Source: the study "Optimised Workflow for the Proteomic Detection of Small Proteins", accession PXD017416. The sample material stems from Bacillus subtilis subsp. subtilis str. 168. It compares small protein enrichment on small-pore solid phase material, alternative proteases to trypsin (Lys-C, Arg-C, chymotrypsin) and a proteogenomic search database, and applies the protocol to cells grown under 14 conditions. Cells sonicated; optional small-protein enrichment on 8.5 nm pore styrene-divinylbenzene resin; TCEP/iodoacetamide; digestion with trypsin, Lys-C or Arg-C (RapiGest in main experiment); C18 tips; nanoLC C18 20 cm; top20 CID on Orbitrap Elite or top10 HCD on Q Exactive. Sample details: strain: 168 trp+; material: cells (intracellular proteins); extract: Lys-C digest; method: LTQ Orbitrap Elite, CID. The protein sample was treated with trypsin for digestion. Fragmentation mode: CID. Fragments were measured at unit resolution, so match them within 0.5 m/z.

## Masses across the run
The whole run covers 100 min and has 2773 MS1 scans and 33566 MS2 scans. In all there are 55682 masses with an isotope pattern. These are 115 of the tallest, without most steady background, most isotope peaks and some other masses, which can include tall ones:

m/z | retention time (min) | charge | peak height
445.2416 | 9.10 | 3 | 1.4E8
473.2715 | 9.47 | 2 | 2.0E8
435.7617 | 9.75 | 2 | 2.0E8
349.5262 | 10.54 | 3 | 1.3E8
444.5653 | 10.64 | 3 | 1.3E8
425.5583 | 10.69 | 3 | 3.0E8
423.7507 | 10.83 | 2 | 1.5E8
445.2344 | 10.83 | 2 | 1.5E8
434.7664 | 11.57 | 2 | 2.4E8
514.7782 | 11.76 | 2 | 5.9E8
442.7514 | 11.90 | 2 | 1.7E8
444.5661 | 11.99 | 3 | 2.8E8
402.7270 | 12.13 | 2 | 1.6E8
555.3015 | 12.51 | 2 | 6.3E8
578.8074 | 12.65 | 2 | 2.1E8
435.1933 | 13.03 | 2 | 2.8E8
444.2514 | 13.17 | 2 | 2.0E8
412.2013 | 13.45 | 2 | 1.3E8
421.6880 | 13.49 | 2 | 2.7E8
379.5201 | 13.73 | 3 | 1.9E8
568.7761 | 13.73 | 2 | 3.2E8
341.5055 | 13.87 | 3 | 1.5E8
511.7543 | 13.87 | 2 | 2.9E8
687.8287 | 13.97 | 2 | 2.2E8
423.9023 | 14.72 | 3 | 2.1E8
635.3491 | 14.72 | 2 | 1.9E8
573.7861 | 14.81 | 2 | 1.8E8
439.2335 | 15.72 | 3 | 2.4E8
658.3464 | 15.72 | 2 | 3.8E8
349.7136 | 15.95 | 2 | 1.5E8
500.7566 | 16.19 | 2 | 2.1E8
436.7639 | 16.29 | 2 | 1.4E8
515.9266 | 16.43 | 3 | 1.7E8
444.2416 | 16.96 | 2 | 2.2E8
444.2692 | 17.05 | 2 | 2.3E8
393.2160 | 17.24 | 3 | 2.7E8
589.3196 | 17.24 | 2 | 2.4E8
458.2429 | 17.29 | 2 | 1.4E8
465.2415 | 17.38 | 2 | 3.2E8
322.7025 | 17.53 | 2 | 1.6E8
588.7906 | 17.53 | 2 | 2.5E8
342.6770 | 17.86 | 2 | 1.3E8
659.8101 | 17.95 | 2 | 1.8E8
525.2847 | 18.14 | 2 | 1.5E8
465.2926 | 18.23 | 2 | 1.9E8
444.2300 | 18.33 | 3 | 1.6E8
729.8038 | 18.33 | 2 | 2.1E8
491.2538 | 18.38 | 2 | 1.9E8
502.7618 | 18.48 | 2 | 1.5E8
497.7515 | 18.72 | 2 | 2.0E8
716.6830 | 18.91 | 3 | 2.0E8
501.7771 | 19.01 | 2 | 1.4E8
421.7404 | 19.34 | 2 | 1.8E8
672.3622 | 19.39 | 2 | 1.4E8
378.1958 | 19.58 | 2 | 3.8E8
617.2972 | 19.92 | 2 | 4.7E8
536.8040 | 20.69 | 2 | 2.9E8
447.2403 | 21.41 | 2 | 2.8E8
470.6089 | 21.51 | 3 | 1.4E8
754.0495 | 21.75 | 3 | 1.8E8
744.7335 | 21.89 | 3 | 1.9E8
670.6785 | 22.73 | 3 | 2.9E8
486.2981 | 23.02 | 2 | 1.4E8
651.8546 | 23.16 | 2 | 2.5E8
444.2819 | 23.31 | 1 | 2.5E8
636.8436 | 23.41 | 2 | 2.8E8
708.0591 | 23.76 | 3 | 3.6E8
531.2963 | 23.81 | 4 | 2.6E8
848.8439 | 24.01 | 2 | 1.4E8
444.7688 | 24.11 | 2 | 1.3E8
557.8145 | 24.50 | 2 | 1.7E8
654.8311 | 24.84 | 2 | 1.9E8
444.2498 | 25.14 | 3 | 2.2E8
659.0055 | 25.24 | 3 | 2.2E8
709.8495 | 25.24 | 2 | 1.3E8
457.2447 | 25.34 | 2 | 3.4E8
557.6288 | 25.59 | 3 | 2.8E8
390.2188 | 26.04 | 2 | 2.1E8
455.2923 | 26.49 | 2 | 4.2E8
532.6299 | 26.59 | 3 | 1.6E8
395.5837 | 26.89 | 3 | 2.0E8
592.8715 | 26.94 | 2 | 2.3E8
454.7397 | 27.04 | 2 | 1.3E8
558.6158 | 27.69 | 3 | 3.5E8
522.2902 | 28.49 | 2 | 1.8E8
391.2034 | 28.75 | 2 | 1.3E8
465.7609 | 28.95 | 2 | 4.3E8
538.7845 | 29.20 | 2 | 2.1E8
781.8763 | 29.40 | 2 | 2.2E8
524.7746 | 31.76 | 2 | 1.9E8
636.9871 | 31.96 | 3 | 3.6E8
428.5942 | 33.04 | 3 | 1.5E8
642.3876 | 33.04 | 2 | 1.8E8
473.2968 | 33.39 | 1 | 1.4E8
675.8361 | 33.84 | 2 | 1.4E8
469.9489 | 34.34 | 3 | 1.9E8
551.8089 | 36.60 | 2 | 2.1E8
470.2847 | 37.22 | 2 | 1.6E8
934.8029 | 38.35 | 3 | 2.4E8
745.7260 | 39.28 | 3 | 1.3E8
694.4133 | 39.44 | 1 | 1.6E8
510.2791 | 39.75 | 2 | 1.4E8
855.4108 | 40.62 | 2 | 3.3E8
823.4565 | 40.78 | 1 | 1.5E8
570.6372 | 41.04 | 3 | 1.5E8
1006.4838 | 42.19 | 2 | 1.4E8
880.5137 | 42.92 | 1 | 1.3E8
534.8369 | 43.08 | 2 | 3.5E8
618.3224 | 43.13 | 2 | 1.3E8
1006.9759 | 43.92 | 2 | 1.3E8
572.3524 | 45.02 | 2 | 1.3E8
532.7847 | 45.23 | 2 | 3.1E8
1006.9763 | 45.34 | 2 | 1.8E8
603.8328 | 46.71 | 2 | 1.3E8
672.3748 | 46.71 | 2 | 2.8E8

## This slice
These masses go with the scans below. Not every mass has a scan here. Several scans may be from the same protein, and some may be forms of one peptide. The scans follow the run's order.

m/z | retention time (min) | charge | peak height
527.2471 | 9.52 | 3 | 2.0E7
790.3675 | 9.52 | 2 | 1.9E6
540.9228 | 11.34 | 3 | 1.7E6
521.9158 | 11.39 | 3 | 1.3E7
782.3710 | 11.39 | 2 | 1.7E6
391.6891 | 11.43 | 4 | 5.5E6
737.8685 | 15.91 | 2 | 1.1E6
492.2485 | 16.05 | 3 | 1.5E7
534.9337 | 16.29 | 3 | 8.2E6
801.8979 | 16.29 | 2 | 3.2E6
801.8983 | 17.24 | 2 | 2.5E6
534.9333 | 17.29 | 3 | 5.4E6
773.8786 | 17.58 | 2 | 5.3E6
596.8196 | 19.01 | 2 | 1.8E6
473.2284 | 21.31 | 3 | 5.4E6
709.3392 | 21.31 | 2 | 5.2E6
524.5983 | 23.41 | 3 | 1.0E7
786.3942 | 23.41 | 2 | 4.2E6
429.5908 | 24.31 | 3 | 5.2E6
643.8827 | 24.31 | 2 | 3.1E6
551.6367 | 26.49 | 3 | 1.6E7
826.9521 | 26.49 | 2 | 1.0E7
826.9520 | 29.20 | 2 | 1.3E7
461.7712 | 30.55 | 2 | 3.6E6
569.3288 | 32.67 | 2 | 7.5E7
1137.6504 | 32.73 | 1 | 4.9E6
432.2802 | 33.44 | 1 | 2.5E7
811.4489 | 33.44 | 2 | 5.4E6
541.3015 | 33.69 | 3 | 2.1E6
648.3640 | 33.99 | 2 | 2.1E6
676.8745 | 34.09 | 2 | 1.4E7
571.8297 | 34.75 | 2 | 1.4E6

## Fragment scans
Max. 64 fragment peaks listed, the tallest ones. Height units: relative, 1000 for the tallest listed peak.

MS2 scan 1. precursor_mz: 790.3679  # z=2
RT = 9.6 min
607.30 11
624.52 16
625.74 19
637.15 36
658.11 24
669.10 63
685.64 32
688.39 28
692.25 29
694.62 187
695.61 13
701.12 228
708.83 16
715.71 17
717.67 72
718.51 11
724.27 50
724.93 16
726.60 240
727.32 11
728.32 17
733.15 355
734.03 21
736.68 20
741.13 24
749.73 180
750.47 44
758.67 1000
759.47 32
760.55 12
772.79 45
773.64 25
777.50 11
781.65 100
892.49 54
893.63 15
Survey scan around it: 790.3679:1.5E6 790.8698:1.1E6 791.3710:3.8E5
Peak identities: 733.15 (y11++), 781.65 (prec-H2O++), 892.49 (b7), 688.39 (y5), 893.63 (b7 M+1)
Proposed peptide: DSREQFEM[+15.9949]RTHK
Chance of being right: 90%
Close rivals: none
From: Small ribosomal subunit protein uS10 (rpsJ, P21471)

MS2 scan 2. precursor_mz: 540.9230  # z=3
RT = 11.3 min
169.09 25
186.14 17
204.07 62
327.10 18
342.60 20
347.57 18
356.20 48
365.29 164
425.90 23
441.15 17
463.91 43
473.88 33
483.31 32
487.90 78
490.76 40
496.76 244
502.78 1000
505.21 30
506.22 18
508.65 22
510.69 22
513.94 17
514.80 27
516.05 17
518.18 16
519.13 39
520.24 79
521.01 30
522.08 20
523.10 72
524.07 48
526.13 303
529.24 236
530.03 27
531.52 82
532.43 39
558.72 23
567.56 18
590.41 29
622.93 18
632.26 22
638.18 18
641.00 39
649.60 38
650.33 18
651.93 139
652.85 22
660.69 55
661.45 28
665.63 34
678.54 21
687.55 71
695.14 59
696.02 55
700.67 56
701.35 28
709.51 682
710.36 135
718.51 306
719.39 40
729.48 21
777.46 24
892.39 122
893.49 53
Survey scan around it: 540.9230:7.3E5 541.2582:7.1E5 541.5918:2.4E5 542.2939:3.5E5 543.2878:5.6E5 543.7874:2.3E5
Peak identities: 502.78 (y11+++), 709.51 (y10++), 496.76 (y11-H2O+++), 365.29 (y5++), 892.39 (b7), 893.49 (b7 M+1), 641.00 (b10++), 590.41 (b9++), 729.48 (y5)
Proposed peptide: DSREQFEMRTH[+57.0215]K
Chance of being right: 45%
Close rivals: DSREQFEM[+57.0215]RTHK - 5%; another sequence or form - 50%
Too few site-determining ions to place the modification firmly.
From: Small ribosomal subunit protein uS10 (rpsJ, P21471), if the peptide is right

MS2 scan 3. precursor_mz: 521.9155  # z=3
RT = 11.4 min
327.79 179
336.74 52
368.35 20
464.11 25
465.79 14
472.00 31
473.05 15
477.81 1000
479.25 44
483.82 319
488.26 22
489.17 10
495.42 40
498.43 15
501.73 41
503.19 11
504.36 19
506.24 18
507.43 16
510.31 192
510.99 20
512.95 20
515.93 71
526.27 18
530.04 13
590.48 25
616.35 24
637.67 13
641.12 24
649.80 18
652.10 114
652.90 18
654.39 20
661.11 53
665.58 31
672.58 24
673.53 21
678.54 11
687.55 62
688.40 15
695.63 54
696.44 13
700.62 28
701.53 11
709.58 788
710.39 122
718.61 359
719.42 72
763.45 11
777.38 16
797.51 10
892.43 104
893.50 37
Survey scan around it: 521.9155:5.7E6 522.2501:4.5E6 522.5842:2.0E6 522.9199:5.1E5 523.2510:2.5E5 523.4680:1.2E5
Peak identities: 709.58 (b11++), 483.82 (y11+++), 327.79 (y5-H2O++), 892.43 (b7), 336.74 (y5++), 893.50 (b7 M+1), 590.48 (b9++), 616.35 (b5), 488.26 (b4)
Proposed peptide: DSREQFEMRTHK
Chance of being right: 95%
Close rivals: none
From: Small ribosomal subunit protein uS10 (rpsJ, P21471)

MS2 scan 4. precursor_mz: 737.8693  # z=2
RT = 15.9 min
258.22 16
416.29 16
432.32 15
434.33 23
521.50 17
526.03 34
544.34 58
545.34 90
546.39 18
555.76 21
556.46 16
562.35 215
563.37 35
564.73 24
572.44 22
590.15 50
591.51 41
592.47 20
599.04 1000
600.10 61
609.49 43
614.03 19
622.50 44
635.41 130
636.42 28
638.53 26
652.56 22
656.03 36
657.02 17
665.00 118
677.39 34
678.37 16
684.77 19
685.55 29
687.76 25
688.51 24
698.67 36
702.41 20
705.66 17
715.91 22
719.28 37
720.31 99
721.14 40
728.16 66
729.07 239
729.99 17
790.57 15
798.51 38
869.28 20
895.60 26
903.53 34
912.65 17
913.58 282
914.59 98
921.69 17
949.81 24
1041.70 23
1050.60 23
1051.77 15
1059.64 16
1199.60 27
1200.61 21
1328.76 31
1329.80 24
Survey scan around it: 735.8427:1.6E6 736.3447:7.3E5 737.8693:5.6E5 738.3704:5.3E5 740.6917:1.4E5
Peak identities: 599.04 (y10++), 913.58 (b7), 729.07 (prec-H2O++), 562.35 (y5), 665.00 (b11++), 914.59 (b7 M+1), 545.34 (y5-NH3), 798.51 (b6), 563.37 (y5 M+1), 677.39 (y6), 903.53 (y8), 1328.76 (b11), 685.55 (b5), 1199.60 (b10), 895.60 (b7-H2O), 1329.80 (b11 M+1), 434.33 (y4), 572.44 (b4), 1200.61 (b10 M+1), 546.39 (y5-NH3 M+1), 678.37 (y6 M+1)
Proposed peptide: YDHRILDQSAEK
Chance of being right: 99%
Close rivals: none
From: Small ribosomal subunit protein uS10 (rpsJ, P21471)

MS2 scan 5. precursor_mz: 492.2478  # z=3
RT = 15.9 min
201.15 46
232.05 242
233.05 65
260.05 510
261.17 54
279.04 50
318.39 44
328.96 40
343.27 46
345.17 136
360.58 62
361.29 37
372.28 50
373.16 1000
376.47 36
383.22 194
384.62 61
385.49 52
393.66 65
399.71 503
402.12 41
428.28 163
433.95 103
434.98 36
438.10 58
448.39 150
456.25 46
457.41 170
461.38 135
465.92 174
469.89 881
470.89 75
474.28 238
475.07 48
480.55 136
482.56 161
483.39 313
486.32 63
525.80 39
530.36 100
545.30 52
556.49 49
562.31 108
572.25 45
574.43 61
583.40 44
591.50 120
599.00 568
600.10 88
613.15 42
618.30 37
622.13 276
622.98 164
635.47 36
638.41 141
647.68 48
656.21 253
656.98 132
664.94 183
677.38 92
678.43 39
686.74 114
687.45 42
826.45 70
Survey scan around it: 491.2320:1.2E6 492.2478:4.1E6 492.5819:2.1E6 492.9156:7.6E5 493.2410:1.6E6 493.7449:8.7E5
Same neutral mass as scan 4, in a different charge state and at about the same time. Shared peaks include that scan's b4, b11++, y5, y6 and y10++.
Peak identities: 599.00 (y10++), 399.71 (b6++ or y10+++), 664.94 (b11++), 457.41 (b7++), 448.39 (b7-H2O++), 591.50 (b10-H2O++), 562.31 (y5), 530.36 (y9++), 677.38 (y6), 545.30 (y5-NH3), 279.04 (b2), 572.25 (b4), 678.43 (y6 M+1)
Proposed peptide: YDHRILDQSAEK
Chance of being right: 99%
Close rivals: none
From: Small ribosomal subunit protein uS10 (rpsJ, P21471)

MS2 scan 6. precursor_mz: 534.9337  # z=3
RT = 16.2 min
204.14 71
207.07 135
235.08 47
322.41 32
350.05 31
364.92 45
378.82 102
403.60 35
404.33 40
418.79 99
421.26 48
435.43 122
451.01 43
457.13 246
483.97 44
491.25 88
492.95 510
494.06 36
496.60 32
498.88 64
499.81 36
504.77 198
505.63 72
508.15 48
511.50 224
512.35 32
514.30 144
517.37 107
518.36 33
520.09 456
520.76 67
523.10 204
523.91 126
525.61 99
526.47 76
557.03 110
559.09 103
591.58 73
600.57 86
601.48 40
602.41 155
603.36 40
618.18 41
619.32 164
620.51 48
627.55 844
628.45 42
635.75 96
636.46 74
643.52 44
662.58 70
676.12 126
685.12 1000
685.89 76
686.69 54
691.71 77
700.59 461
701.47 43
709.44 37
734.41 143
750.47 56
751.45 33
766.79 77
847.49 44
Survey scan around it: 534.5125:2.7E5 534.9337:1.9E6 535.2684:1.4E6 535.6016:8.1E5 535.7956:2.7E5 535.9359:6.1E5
Peak identities: -
Proposed peptide: no peptide assigned

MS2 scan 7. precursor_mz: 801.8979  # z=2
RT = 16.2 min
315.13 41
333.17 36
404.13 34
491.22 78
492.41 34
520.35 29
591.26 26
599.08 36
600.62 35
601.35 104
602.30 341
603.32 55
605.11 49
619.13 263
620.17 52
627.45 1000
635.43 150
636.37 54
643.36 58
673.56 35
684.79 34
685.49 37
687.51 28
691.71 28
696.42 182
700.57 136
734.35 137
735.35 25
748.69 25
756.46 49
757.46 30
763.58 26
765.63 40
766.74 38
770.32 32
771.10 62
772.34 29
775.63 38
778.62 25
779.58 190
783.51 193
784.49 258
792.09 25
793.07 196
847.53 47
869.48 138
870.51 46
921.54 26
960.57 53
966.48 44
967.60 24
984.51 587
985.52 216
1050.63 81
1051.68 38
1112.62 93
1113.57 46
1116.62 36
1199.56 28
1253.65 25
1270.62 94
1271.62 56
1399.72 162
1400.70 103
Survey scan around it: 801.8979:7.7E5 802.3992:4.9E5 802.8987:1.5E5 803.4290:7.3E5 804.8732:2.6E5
Peak identities: -
Proposed peptide: no confident match

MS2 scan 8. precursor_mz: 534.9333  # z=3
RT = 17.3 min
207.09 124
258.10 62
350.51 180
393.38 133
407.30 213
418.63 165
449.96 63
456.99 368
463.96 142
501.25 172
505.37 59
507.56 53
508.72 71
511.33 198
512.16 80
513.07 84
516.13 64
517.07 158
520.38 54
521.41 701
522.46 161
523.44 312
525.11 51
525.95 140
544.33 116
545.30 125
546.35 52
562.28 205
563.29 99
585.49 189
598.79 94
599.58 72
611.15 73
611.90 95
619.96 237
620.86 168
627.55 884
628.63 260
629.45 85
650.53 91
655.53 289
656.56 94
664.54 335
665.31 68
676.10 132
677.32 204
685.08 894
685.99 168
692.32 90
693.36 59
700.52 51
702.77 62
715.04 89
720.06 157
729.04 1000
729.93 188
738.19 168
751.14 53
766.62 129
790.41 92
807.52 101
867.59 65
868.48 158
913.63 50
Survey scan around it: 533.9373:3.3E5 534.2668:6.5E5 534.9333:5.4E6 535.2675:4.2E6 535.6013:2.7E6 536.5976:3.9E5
Peak identities: 729.04 (b12++), 685.08 (y11++), 627.55 (y10++), 521.41 (b8++), 456.99 (y11+++), 664.54 (b11++), 655.53 (b11-H2O++), 619.96 (b10-H2O++), 407.30 (b6++), 562.28 (y5), 677.32 (y6), 585.49 (b9++), 720.06 (b12-H2O++), 463.96 (b7++), 766.62 (y12++), 545.30 (y5-NH3), 207.09 (a2), 544.33 (b4 or y5-H2O), 563.29 (y5 M+1), 790.41 (y7), 258.10 (y2-H2O), 546.35 (y5-NH3 M+1), 700.52 (b5)
Proposed peptide: AYDH[+57.0215]RILDQSAEK
Chance of being right: 50%
Close rivals: [+57.0215]-AYDHRILDQSAEK - 15%; AYD[+57.0215]HRILDQSAEK - 5%; another sequence or form - 30%
Too few site-determining ions to place the modification firmly.
From: Small ribosomal subunit protein uS10 (rpsJ, P21471), if the peptide is right

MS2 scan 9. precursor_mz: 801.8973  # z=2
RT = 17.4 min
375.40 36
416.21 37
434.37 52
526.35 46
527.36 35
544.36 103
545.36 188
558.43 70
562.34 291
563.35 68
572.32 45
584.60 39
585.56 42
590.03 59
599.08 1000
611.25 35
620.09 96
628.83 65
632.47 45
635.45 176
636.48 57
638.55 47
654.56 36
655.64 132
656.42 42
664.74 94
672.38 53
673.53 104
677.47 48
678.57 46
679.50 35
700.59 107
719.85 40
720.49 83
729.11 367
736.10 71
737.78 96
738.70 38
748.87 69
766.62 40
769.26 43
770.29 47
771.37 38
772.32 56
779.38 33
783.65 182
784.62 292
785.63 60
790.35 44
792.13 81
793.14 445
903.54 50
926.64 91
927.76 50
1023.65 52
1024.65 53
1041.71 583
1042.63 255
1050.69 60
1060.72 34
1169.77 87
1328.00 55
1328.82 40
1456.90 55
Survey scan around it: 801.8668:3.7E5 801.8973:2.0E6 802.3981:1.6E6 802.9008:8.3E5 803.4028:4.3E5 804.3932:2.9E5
Compared with scan 4, the neutral mass is about 128.06 Da heavier. The peaks in common include that scan's y4, y5, y6, y8 and y10++. Moved by the same mass: scan 4's b4 to 700.59 (b5 here), b6 to 926.64 (b7 here), b7 to 1041.71 (b8 here).
Peak identities: 599.08 (y10++), 1041.71 (b8), 793.14 (prec-H2O++), 729.11 (b12++ or y12-H2O++), 562.34 (y5), 1042.63 (b8 M+1), 545.36 (y5-NH3), 655.64 (b11-H2O++), 700.59 (b5), 544.36 (b4), 620.09 (b10-H2O++), 664.74 (b11++), 926.64 (b7), 1169.77 (b9), 563.35 (y5 M+1), 672.38 (a5), 1024.65 (b8-NH3), 1023.65 (b8-H2O), 434.37 (y4), 903.54 (y8), 927.76 (b7 M+1), 677.47 (y6), 526.35 (b4-H2O)
Proposed peptide: [+57.0215]-AYDHRILDQSAEK
Chance of being right: 75%
Close rivals: another sequence or form - 25%
From: Small ribosomal subunit protein uS10 (rpsJ, P21471), if the peptide is right

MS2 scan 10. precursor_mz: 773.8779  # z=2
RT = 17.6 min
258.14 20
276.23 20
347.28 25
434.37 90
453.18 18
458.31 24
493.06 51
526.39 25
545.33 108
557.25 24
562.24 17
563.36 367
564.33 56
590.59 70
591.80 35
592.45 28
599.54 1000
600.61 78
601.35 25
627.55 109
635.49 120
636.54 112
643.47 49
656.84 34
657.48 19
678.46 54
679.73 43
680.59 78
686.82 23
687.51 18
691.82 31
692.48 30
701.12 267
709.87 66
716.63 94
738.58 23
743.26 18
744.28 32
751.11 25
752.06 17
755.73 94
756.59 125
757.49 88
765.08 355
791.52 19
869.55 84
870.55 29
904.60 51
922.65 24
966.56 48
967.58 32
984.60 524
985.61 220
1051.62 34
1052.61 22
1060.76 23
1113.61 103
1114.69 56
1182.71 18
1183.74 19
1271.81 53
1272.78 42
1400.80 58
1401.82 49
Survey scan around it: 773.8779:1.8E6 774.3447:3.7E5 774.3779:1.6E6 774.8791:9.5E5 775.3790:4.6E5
Against scan 4, this peptide measures about 72.02 Da heavier. The peaks in common include that scan's y4. Moved by the same mass, divided by the ion's charge: that scan's b10 to 1271.81 (b11 here), b11 to 1400.80 (b12 here), b11++ to 701.12 (b12++ here).
Peak identities: 599.54 (y10++), 984.60 (b8), 563.36 (y5), 765.08 (prec-H2O++), 701.12 (b12++), 985.61 (b8 M+1), 756.59 (b6), 627.55 (b11-H2O++), 545.33 (y5-H2O), 1113.61 (b9), 434.37 (y4), 869.55 (b7), 1400.80 (b12), 564.33 (y5 M+1), 1114.69 (b9 M+1), 678.46 (y6), 1271.81 (b11), 904.60 (y8), 643.47 (b5), 1401.82 (b12 M+1), 966.56 (b8-H2O), 1272.78 (b11 M+1), 870.55 (b7 M+1), 347.28 (y3), 1060.76 (y9), 276.23 (y2), 1183.74 (b10-NH3), 791.52 (y7), 1182.71 (b10-H2O)
Proposed peptide: AYDHRILDQ[+0.9840]SAEK
Chance of being right: 98%
Close rivals: none
From: Small ribosomal subunit protein uS10 (rpsJ, P21471)

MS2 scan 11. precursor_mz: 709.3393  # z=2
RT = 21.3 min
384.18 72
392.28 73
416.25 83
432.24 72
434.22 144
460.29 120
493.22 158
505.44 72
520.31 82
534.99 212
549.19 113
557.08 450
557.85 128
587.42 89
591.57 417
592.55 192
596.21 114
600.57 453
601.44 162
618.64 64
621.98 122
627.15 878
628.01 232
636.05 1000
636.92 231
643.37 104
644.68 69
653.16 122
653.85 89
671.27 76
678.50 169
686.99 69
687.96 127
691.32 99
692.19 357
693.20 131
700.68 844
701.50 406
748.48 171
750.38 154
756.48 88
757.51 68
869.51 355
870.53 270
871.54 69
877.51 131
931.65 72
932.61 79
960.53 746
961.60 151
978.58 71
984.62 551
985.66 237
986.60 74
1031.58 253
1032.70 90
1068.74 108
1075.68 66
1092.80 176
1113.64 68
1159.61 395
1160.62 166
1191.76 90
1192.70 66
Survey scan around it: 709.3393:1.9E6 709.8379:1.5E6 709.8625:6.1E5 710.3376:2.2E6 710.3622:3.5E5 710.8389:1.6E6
Against scan 10, the neutral mass is about 129.08 Da lighter. The peaks in common include scan 10's b5, b6, b7 and b8. Moved by the same mass, divided by the ion's charge: that scan's y5 to 434.22 (y4 here), y6 to 549.19 (y5 here), y9 to 931.65 (y8 here), y10++ to 534.99 (y9++ here).
Peak identities: 636.05 (b11++), 700.68 (prec-H2O++), 984.62 (b8), 600.57 (b10++), 557.08 (b9++), 869.51 (b7), 985.66 (b8 M+1), 534.99 (y9++), 434.22 (y4), 549.19 (y5), 1068.74 (y9), 643.37 (b5), 756.48 (b6), 416.25 (y4-H2O), 931.65 (y8)
Proposed peptide: AYDHRILDQSAE
Chance of being right: 99%
Close rivals: none
From: Small ribosomal subunit protein uS10 (rpsJ, P21471)

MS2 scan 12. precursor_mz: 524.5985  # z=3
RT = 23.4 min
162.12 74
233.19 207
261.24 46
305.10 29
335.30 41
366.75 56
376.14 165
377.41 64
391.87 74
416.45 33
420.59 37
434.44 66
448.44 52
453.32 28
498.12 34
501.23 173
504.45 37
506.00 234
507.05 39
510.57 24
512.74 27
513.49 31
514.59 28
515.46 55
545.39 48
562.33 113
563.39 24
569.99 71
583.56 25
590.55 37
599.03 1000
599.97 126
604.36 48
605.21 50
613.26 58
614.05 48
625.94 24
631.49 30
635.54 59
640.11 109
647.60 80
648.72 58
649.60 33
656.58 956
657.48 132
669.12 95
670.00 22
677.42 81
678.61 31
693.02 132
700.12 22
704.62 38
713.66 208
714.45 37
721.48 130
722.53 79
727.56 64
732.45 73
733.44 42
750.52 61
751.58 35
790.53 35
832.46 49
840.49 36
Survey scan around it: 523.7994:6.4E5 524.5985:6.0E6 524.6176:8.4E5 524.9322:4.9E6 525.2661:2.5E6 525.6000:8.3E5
Relative to scan 4, the neutral mass is about 97.05 Da heavier. Shared peaks include scan 4's y5, y6 and y10++. Moved by the same mass, divided by the ion's charge: scan 4's b4 to 669.12 (b5 here), b11++ to 713.66 (b12++ here).
Peak identities: 599.03 (y10++), 656.58 (y11++), 506.00 (b8++), 713.66 (b12++), 233.19 (a2), 376.14 (b3), 562.33 (y5), 640.11 (b11-H2O++), 669.12 (b5), 677.42 (y6), 647.60 (y11-H2O++), 261.24 (b2), 790.53 (y7), 678.61 (y6 M+1), 563.39 (y5 M+1), 670.00 (b5 M+1)
Proposed peptide: [+26.0157]-AYDHRILDQSAEK
Chance of being right: 85%
Close rivals: another sequence or form - 15%
From: Small ribosomal subunit protein uS10 (rpsJ, P21471)

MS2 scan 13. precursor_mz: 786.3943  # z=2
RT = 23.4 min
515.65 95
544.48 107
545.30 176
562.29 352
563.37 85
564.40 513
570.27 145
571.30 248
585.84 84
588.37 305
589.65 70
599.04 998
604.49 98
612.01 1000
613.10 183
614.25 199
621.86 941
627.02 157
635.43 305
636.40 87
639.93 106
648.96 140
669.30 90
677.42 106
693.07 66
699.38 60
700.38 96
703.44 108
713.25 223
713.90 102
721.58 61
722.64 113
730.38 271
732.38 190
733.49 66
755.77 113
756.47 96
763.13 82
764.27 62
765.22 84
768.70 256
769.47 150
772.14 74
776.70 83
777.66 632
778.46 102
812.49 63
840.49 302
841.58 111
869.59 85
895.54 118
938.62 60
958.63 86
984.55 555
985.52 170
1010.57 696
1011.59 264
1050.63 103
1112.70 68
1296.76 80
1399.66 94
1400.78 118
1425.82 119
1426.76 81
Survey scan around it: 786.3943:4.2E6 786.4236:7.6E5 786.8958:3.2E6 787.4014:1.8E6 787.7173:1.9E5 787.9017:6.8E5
Peak identities: -
Proposed peptide: unknown

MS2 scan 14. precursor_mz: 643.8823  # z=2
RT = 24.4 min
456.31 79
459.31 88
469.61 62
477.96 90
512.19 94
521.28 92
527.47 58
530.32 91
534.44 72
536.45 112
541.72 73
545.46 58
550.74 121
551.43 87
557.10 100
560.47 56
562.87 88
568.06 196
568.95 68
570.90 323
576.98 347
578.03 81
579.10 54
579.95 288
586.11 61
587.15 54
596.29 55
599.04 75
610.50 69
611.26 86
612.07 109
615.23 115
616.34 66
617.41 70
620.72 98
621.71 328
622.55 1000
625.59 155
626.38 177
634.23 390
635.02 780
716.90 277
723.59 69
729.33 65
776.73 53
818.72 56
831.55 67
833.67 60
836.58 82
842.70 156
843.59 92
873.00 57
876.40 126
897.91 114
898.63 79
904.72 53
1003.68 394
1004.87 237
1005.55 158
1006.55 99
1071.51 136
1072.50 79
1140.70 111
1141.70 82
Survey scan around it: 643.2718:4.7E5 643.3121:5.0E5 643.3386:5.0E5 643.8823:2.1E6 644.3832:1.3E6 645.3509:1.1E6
Peak identities: 635.02 (prec-H2O++), 1003.68 (b9), 570.90 (b10++), 1004.87 (b9 M+1), 550.74 (y9++), 1140.70 (b10), 1141.70 (b10 M+1), 836.58 (y7), 723.59 (y6), 610.50 (y5), 833.67 (b7), 904.72 (b8)
Proposed peptide: SVYTILRAVHK
Chance of being right: 99%
Close rivals: none
From: Small ribosomal subunit protein uS10 (rpsJ, P21471)

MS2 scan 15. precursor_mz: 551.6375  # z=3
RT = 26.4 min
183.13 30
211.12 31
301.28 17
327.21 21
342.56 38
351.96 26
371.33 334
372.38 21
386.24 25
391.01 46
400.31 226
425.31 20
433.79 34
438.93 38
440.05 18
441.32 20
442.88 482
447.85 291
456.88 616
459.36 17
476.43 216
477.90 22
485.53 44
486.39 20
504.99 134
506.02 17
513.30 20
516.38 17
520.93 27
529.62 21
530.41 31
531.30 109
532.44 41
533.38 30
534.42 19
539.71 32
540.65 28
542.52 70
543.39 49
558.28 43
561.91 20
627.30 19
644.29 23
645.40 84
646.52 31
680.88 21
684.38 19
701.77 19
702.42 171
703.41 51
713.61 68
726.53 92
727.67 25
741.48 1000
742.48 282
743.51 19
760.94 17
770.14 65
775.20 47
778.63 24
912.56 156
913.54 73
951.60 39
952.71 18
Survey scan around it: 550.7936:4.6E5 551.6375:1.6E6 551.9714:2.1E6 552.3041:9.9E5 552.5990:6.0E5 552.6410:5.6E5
Peak identities: 741.48 (y6), 456.88 (b10++), 371.33 (y6++), 447.85 (b10-H2O++), 742.48 (y6 M+1), 400.31 (b9++), 476.43 (y8++), 702.42 (b8), 912.56 (b10), 504.99 (y9++), 531.30 (y4), 645.40 (b7), 913.54 (b10 M+1), 703.41 (b8 M+1), 558.28 (b6), 532.44 (y4 M+1), 951.60 (y8), 646.52 (b7 M+1), 351.96 (b8++), 952.71 (y8 M+1)
Proposed peptide: RSGASVSGPIPLPTE[+57.0215]K
Chance of being right: 70%
Close rivals: another sequence or form - 30%
From: Small ribosomal subunit protein uS10 (rpsJ, P21471), if the peptide is right

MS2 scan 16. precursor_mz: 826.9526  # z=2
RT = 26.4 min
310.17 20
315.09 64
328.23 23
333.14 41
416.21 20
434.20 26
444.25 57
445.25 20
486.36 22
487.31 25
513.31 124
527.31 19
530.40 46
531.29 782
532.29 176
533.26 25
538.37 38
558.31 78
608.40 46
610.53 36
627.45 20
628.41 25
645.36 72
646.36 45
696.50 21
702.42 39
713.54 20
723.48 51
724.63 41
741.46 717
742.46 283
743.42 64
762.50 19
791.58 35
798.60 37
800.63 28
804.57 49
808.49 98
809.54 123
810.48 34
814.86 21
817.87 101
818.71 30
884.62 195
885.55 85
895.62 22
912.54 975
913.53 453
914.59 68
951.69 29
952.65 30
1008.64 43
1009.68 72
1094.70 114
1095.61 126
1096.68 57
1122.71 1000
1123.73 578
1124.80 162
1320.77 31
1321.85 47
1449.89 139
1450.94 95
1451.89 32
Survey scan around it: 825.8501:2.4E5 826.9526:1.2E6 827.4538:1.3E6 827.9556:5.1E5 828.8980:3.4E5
Peak identities: 1122.71 (b12), 912.54 (b10), 531.29 (y4), 741.46 (y6), 1123.73 (b12 M+1), 913.53 (b10 M+1), 742.46 (y6 M+1), 884.62 (a10), 532.29 (y4 M+1), 1095.61 (y10), 513.31 (y4-H2O), 1094.70 (a12), 817.87 (prec-H2O++), 558.31 (b6), 1009.68 (b11), 645.36 (b7), 1096.68 (y10 M+1), 723.48 (y6-H2O), 530.40 (a6), 1008.64 (y9), 333.14 (y2), 702.42 (b8), 1320.77 (b14), 951.69 (y8), 434.20 (y3), 628.41 (b7-NH3), 895.62 (b10-NH3), 416.21 (y3-H2O)
Proposed peptide: RSGASVSGPIPLPTE[+57.0215]K
Chance of being right: 60%
Close rivals: RSGASVSGPIPLPTEK[+57.0215] - 15%; another sequence or form - 25%
Too few site-determining ions to place the modification firmly.
From: Small ribosomal subunit protein uS10 (rpsJ, P21471), if the peptide is right

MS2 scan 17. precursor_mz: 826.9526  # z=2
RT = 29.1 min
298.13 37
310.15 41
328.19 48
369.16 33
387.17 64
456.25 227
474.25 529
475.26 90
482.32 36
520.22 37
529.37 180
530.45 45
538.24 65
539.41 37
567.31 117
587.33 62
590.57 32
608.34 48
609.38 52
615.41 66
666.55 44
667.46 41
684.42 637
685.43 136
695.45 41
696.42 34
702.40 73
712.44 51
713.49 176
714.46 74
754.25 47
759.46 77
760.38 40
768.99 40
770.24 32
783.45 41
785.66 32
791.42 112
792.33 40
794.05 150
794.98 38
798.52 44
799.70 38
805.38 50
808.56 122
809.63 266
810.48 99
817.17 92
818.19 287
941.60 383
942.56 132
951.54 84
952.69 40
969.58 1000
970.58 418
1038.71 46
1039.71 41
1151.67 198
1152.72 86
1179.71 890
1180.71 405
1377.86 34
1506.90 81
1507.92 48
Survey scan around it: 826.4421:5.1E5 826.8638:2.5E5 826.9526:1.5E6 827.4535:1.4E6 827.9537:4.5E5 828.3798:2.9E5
Peak identities: 969.58 (b10), 1179.71 (b12), 684.42 (y6), 474.25 (y4), 970.58 (b10 M+1), 1180.71 (b12 M+1), 941.60 (a10), 818.19 (prec-H2O++), 456.25 (y4-H2O), 1151.67 (a12), 475.26 (y4 M+1), 951.54 (y9), 1506.90 (b15), 759.46 (b8), 702.40 (b7), 615.41 (b6), 1507.92 (b15 M+1), 1038.71 (y10), 952.69 (y9 M+1), 760.38 (b8 M+1), 1377.86 (b14)
Proposed peptide: [+57.0215]-RSGASVSGPIPLPTEK
Chance of being right: 50%
Close rivals: another sequence or form - 50%
From: Small ribosomal subunit protein uS10 (rpsJ, P21471), if the peptide is right

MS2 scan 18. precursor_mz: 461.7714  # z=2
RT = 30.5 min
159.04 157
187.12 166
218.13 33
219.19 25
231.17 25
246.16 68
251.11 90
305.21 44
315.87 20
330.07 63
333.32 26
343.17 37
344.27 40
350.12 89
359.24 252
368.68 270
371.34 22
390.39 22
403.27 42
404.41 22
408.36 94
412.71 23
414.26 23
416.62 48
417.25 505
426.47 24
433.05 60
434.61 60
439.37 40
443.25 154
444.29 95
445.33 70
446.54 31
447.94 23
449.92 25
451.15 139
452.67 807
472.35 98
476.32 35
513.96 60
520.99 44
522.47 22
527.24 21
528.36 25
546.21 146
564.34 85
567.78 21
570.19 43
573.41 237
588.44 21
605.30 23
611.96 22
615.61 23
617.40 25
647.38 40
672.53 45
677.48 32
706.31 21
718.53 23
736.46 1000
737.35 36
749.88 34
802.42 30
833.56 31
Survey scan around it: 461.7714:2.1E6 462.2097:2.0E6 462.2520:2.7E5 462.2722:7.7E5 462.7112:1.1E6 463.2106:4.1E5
Compared with scan 14, the neutral mass is about 364.22 Da lighter. The peaks in common include scan 14's b7. Shifted by that mass, divided by the ion's charge: that scan's y5 to 246.16 (y2 here), y6 to 359.24 (y3 here), y7 to 472.35 (y4 here), y9++ to 368.68 (y6++ here).
Peak identities: 736.46 (y6), 452.67 (prec-H2O++), 417.25 (b7++), 368.68 (y6++), 359.24 (y3), 573.41 (y5), 187.12 (b2), 159.04 (a2), 451.15 (b4), 472.35 (y4), 350.12 (b3), 564.34 (b5), 246.16 (y2), 737.35 (y6 M+1), 677.48 (b6), 833.56 (b7), 718.53 (y6-H2O)
Proposed peptide: SVYTILRA
Chance of being right: 99%
Close rivals: none
From: Small ribosomal subunit protein uS10 (rpsJ, P21471)

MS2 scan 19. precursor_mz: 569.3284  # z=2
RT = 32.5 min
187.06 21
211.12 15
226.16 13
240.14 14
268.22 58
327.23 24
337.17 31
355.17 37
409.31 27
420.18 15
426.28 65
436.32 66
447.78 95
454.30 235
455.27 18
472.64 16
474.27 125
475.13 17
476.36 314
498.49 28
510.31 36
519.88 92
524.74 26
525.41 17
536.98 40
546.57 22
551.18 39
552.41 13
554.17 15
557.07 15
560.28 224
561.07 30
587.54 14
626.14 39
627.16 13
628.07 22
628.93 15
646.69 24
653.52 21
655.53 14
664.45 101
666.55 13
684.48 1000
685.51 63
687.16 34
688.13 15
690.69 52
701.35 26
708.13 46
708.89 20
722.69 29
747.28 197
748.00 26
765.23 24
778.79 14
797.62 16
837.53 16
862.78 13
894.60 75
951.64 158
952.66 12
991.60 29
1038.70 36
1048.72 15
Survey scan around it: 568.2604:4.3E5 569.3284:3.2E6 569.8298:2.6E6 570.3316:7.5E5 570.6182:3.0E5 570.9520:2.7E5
Peak identities: 684.48 (y6), 476.36 (y9++), 454.30 (b5), 560.28 (prec-H2O++), 951.64 (y9), 474.27 (y4), 664.45 (b7), 447.78 (y8++), 519.88 (y10++), 894.60 (y8), 436.32 (b5-H2O), 426.28 (a5), 685.51 (y6 M+1), 1038.70 (y10), 991.60 (b10), 187.06 (b2), 455.27 (b5 M+1), 475.13 (y4 M+1), 952.66 (y9 M+1)
Proposed peptide: VSGPIPLPTEK
Chance of being right: 99%
Close rivals: none
From: Small ribosomal subunit protein uS10 (rpsJ, P21471)

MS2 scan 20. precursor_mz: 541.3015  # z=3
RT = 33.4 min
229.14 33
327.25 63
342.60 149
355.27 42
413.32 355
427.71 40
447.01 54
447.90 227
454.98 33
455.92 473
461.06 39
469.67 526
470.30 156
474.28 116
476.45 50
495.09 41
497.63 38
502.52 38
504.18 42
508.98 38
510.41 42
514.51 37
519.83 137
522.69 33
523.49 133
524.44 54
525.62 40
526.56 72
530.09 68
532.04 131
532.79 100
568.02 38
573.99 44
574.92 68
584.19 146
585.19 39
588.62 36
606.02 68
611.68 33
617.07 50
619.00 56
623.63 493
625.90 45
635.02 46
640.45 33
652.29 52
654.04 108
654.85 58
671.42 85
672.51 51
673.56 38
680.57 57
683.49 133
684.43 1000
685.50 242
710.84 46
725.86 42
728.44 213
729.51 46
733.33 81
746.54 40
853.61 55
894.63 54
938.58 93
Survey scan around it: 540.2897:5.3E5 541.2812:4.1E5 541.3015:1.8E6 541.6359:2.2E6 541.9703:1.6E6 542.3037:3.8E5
Peak identities: -
Proposed peptide: no reliable match

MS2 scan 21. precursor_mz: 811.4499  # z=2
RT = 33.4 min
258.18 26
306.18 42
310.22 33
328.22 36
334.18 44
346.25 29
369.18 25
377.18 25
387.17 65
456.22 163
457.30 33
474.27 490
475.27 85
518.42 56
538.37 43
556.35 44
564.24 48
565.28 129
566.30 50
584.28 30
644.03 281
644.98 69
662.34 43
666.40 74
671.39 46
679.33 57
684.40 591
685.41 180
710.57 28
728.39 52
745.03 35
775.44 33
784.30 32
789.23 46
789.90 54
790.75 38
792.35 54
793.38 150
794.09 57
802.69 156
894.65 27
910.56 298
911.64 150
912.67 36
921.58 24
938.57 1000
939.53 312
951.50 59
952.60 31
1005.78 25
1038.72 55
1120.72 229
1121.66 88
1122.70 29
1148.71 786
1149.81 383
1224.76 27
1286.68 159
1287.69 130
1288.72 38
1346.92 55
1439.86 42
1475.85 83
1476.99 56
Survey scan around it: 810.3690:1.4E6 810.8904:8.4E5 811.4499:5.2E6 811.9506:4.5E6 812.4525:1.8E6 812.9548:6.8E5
Compared with scan 19, this peptide measures about 484.24 Da heavier. Recurring here: that scan's y4, y6, y8, y9 and y10. Moved by the same mass: scan 19's b2 to 671.39 (b7 here), b5 to 938.57 (b10 here), b7 to 1148.71 (b12 here), b10 to 1475.85 (b15 here).
Peak identities: 938.57 (b10), 1148.71 (b12), 684.40 (y6), 474.27 (y4), 1149.81 (b12 M+1), 939.53 (b10 M+1), 910.56 (a10), 1120.72 (a12 or y11-NH3), 685.41 (y6 M+1), 456.22 (y4-H2O), 802.69 (prec-H2O++), 475.27 (y4 M+1), 1475.85 (b15), 666.40 (y6-H2O), 951.50 (y9), 1476.99 (b15 M+1), 1346.92 (b14), 1038.72 (y10), 728.39 (b8), 671.39 (b7), 556.35 (a6), 1439.86 (y15), 310.22 (b3-NH3), 952.60 (y9 M+1), 584.28 (b6), 1224.76 (y12), 894.65 (y8), 258.18 (y2-H2O), 377.18 (y3), 921.58 (b10-NH3)
Proposed peptide: [+26.0157]-RSGASVSGPIPLPTEK
Chance of being right: 85%
Close rivals: another sequence or form - 15%
From: Small ribosomal subunit protein uS10 (rpsJ, P21471)

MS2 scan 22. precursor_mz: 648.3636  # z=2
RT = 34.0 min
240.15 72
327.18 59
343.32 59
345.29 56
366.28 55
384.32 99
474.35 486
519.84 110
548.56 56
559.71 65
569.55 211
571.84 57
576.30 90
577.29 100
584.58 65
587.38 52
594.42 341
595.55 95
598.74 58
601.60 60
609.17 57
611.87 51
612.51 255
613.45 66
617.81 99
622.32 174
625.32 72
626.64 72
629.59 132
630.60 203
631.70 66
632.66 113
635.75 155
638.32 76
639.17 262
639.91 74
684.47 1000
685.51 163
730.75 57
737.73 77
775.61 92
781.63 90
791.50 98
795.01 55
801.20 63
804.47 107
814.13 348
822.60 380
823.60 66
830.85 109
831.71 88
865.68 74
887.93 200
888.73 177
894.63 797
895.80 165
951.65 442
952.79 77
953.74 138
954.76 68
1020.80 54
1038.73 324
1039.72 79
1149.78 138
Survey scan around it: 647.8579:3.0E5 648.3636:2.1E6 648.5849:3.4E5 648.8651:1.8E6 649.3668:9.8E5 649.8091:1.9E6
Relative to scan 19, this peptide measures about 158.07 Da heavier. The peaks in common include scan 19's y4, y6, y8, y9, y10 and y10++. Moved by the same mass: that scan's b2 to 345.29 (b4 here), b5 to 612.51 (b7 here), b7 to 822.60 (b9 here), b10 to 1149.78 (b12 here).
Peak identities: 684.47 (y6), 894.63 (y8), 474.35 (y4), 951.65 (y9), 822.60 (b9), 594.42 (b7-H2O), 1038.73 (y10), 612.51 (b7), 569.55 (y11++), 895.80 (y8 M+1), 685.51 (y6 M+1), 1149.78 (b12), 519.84 (y10++), 804.47 (b9-H2O), 384.32 (b5-H2O), 595.55 (b7-H2O M+1), 1039.72 (y10 M+1), 952.79 (y9 M+1), 240.15 (b3-H2O), 823.60 (b9 M+1), 613.45 (b7 M+1), 327.18 (b4-H2O), 345.29 (b4), 587.38 (y5)
Proposed peptide: ASVSGPIPLPTEK
Chance of being right: 99%
Close rivals: none
From: Small ribosomal subunit protein uS10 (rpsJ, P21471)

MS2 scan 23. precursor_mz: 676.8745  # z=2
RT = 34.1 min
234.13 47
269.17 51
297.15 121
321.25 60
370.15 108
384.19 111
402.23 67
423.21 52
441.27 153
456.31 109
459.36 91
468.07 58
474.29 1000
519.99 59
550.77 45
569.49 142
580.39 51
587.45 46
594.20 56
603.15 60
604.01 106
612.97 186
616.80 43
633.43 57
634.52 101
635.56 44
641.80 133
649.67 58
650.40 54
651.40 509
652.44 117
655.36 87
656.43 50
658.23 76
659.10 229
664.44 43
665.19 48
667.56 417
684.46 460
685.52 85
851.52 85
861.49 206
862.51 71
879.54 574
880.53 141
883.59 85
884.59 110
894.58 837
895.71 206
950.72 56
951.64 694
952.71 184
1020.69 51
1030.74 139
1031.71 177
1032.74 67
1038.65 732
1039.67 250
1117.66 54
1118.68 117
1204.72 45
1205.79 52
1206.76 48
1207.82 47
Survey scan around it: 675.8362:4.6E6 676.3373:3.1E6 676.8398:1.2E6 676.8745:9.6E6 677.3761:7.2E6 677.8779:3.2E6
Against scan 22, the neutral mass is about 57.02 Da heavier. Recurring here: scan 22's y4, y5, y6, y8, y9, y10, y10++ and y11++. Shifted by that mass: scan 22's b4 to 402.23 (b5 here), b9 to 879.54 (b10 here).
Peak identities: 474.29 (y4), 894.58 (y8), 1038.65 (y10), 951.64 (y9), 879.54 (b10), 651.40 (b8-H2O), 684.46 (y6), 667.56 (prec-H2O++), 1039.67 (y10 M+1), 895.71 (y8 M+1), 861.49 (b10-H2O), 612.97 (y12++), 952.71 (y9 M+1), 441.27 (b6-H2O), 569.49 (y11++), 880.53 (b10 M+1), 297.15 (b4-H2O), 652.44 (b8-H2O M+1), 384.19 (b5-H2O), 456.31 (y4-H2O), 604.01 (y12-H2O++), 459.36 (b6), 685.52 (y6 M+1), 851.52 (a10), 862.51 (b10-H2O M+1), 402.23 (b5), 519.99 (y10++), 1020.69 (y10-H2O), 587.45 (y5)
Proposed peptide: GASVSGPIPLPTEK
Chance of being right: 99%
Close rivals: none
From: Small ribosomal subunit protein uS10 (rpsJ, P21471)

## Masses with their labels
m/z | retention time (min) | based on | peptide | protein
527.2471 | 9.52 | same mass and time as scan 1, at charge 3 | DSREQFEM[+15.9949]RTHK | rpsJ
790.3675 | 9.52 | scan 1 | DSREQFEM[+15.9949]RTHK | rpsJ
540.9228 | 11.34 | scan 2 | DSREQFEMRTH[+57.0215]K (only a guess) | rpsJ, if the peptide is right
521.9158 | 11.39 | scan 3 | DSREQFEMRTHK | rpsJ
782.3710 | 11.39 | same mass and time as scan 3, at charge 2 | DSREQFEMRTHK | rpsJ
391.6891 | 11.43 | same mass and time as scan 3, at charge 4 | DSREQFEMRTHK | rpsJ
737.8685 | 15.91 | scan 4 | YDHRILDQSAEK | rpsJ
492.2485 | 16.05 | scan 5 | YDHRILDQSAEK | rpsJ
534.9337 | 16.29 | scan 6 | unassigned | -
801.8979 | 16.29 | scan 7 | unassigned | -
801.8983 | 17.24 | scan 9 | [+57.0215]-AYDHRILDQSAEK (uncertain) | rpsJ, if the peptide is right
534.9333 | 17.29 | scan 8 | AYDH[+57.0215]RILDQSAEK (only a guess) | rpsJ, if the peptide is right
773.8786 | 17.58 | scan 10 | AYDHRILDQ[+0.9840]SAEK | rpsJ
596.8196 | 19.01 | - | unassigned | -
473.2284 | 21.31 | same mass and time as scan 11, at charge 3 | AYDHRILDQSAE | rpsJ
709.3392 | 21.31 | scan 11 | AYDHRILDQSAE | rpsJ
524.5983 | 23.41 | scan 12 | [+26.0157]-AYDHRILDQSAEK | rpsJ
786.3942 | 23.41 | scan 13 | unassigned | -
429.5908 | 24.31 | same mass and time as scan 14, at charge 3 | SVYTILRAVHK | rpsJ
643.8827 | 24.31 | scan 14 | SVYTILRAVHK | rpsJ
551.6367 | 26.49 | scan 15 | RSGASVSGPIPLPTE[+57.0215]K (uncertain) | rpsJ, if the peptide is right
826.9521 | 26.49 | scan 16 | RSGASVSGPIPLPTE[+57.0215]K (uncertain) | rpsJ, if the peptide is right
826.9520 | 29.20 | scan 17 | [+57.0215]-RSGASVSGPIPLPTEK (only a guess) | rpsJ, if the peptide is right
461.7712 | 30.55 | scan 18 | SVYTILRA | rpsJ
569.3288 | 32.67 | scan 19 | VSGPIPLPTEK | rpsJ
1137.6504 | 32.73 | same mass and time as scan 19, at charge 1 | VSGPIPLPTEK | rpsJ
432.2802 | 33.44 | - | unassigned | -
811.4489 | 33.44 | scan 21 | [+26.0157]-RSGASVSGPIPLPTEK | rpsJ
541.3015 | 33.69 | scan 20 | unassigned | -
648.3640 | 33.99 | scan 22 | ASVSGPIPLPTEK | rpsJ
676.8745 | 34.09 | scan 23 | GASVSGPIPLPTEK | rpsJ
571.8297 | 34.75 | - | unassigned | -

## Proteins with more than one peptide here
- Scans 1, 3, 4, 5, 10, 11, 12, 14, 18, 19, 21, 22 and 23: 10 peptides of Small ribosomal subunit protein uS10 (rpsJ, P21471). These scans cover residues 12-24, 31-57 and 60-71 of its 102 residues. Scans 2, 8, 9, 15, 16 and 17 may belong here too.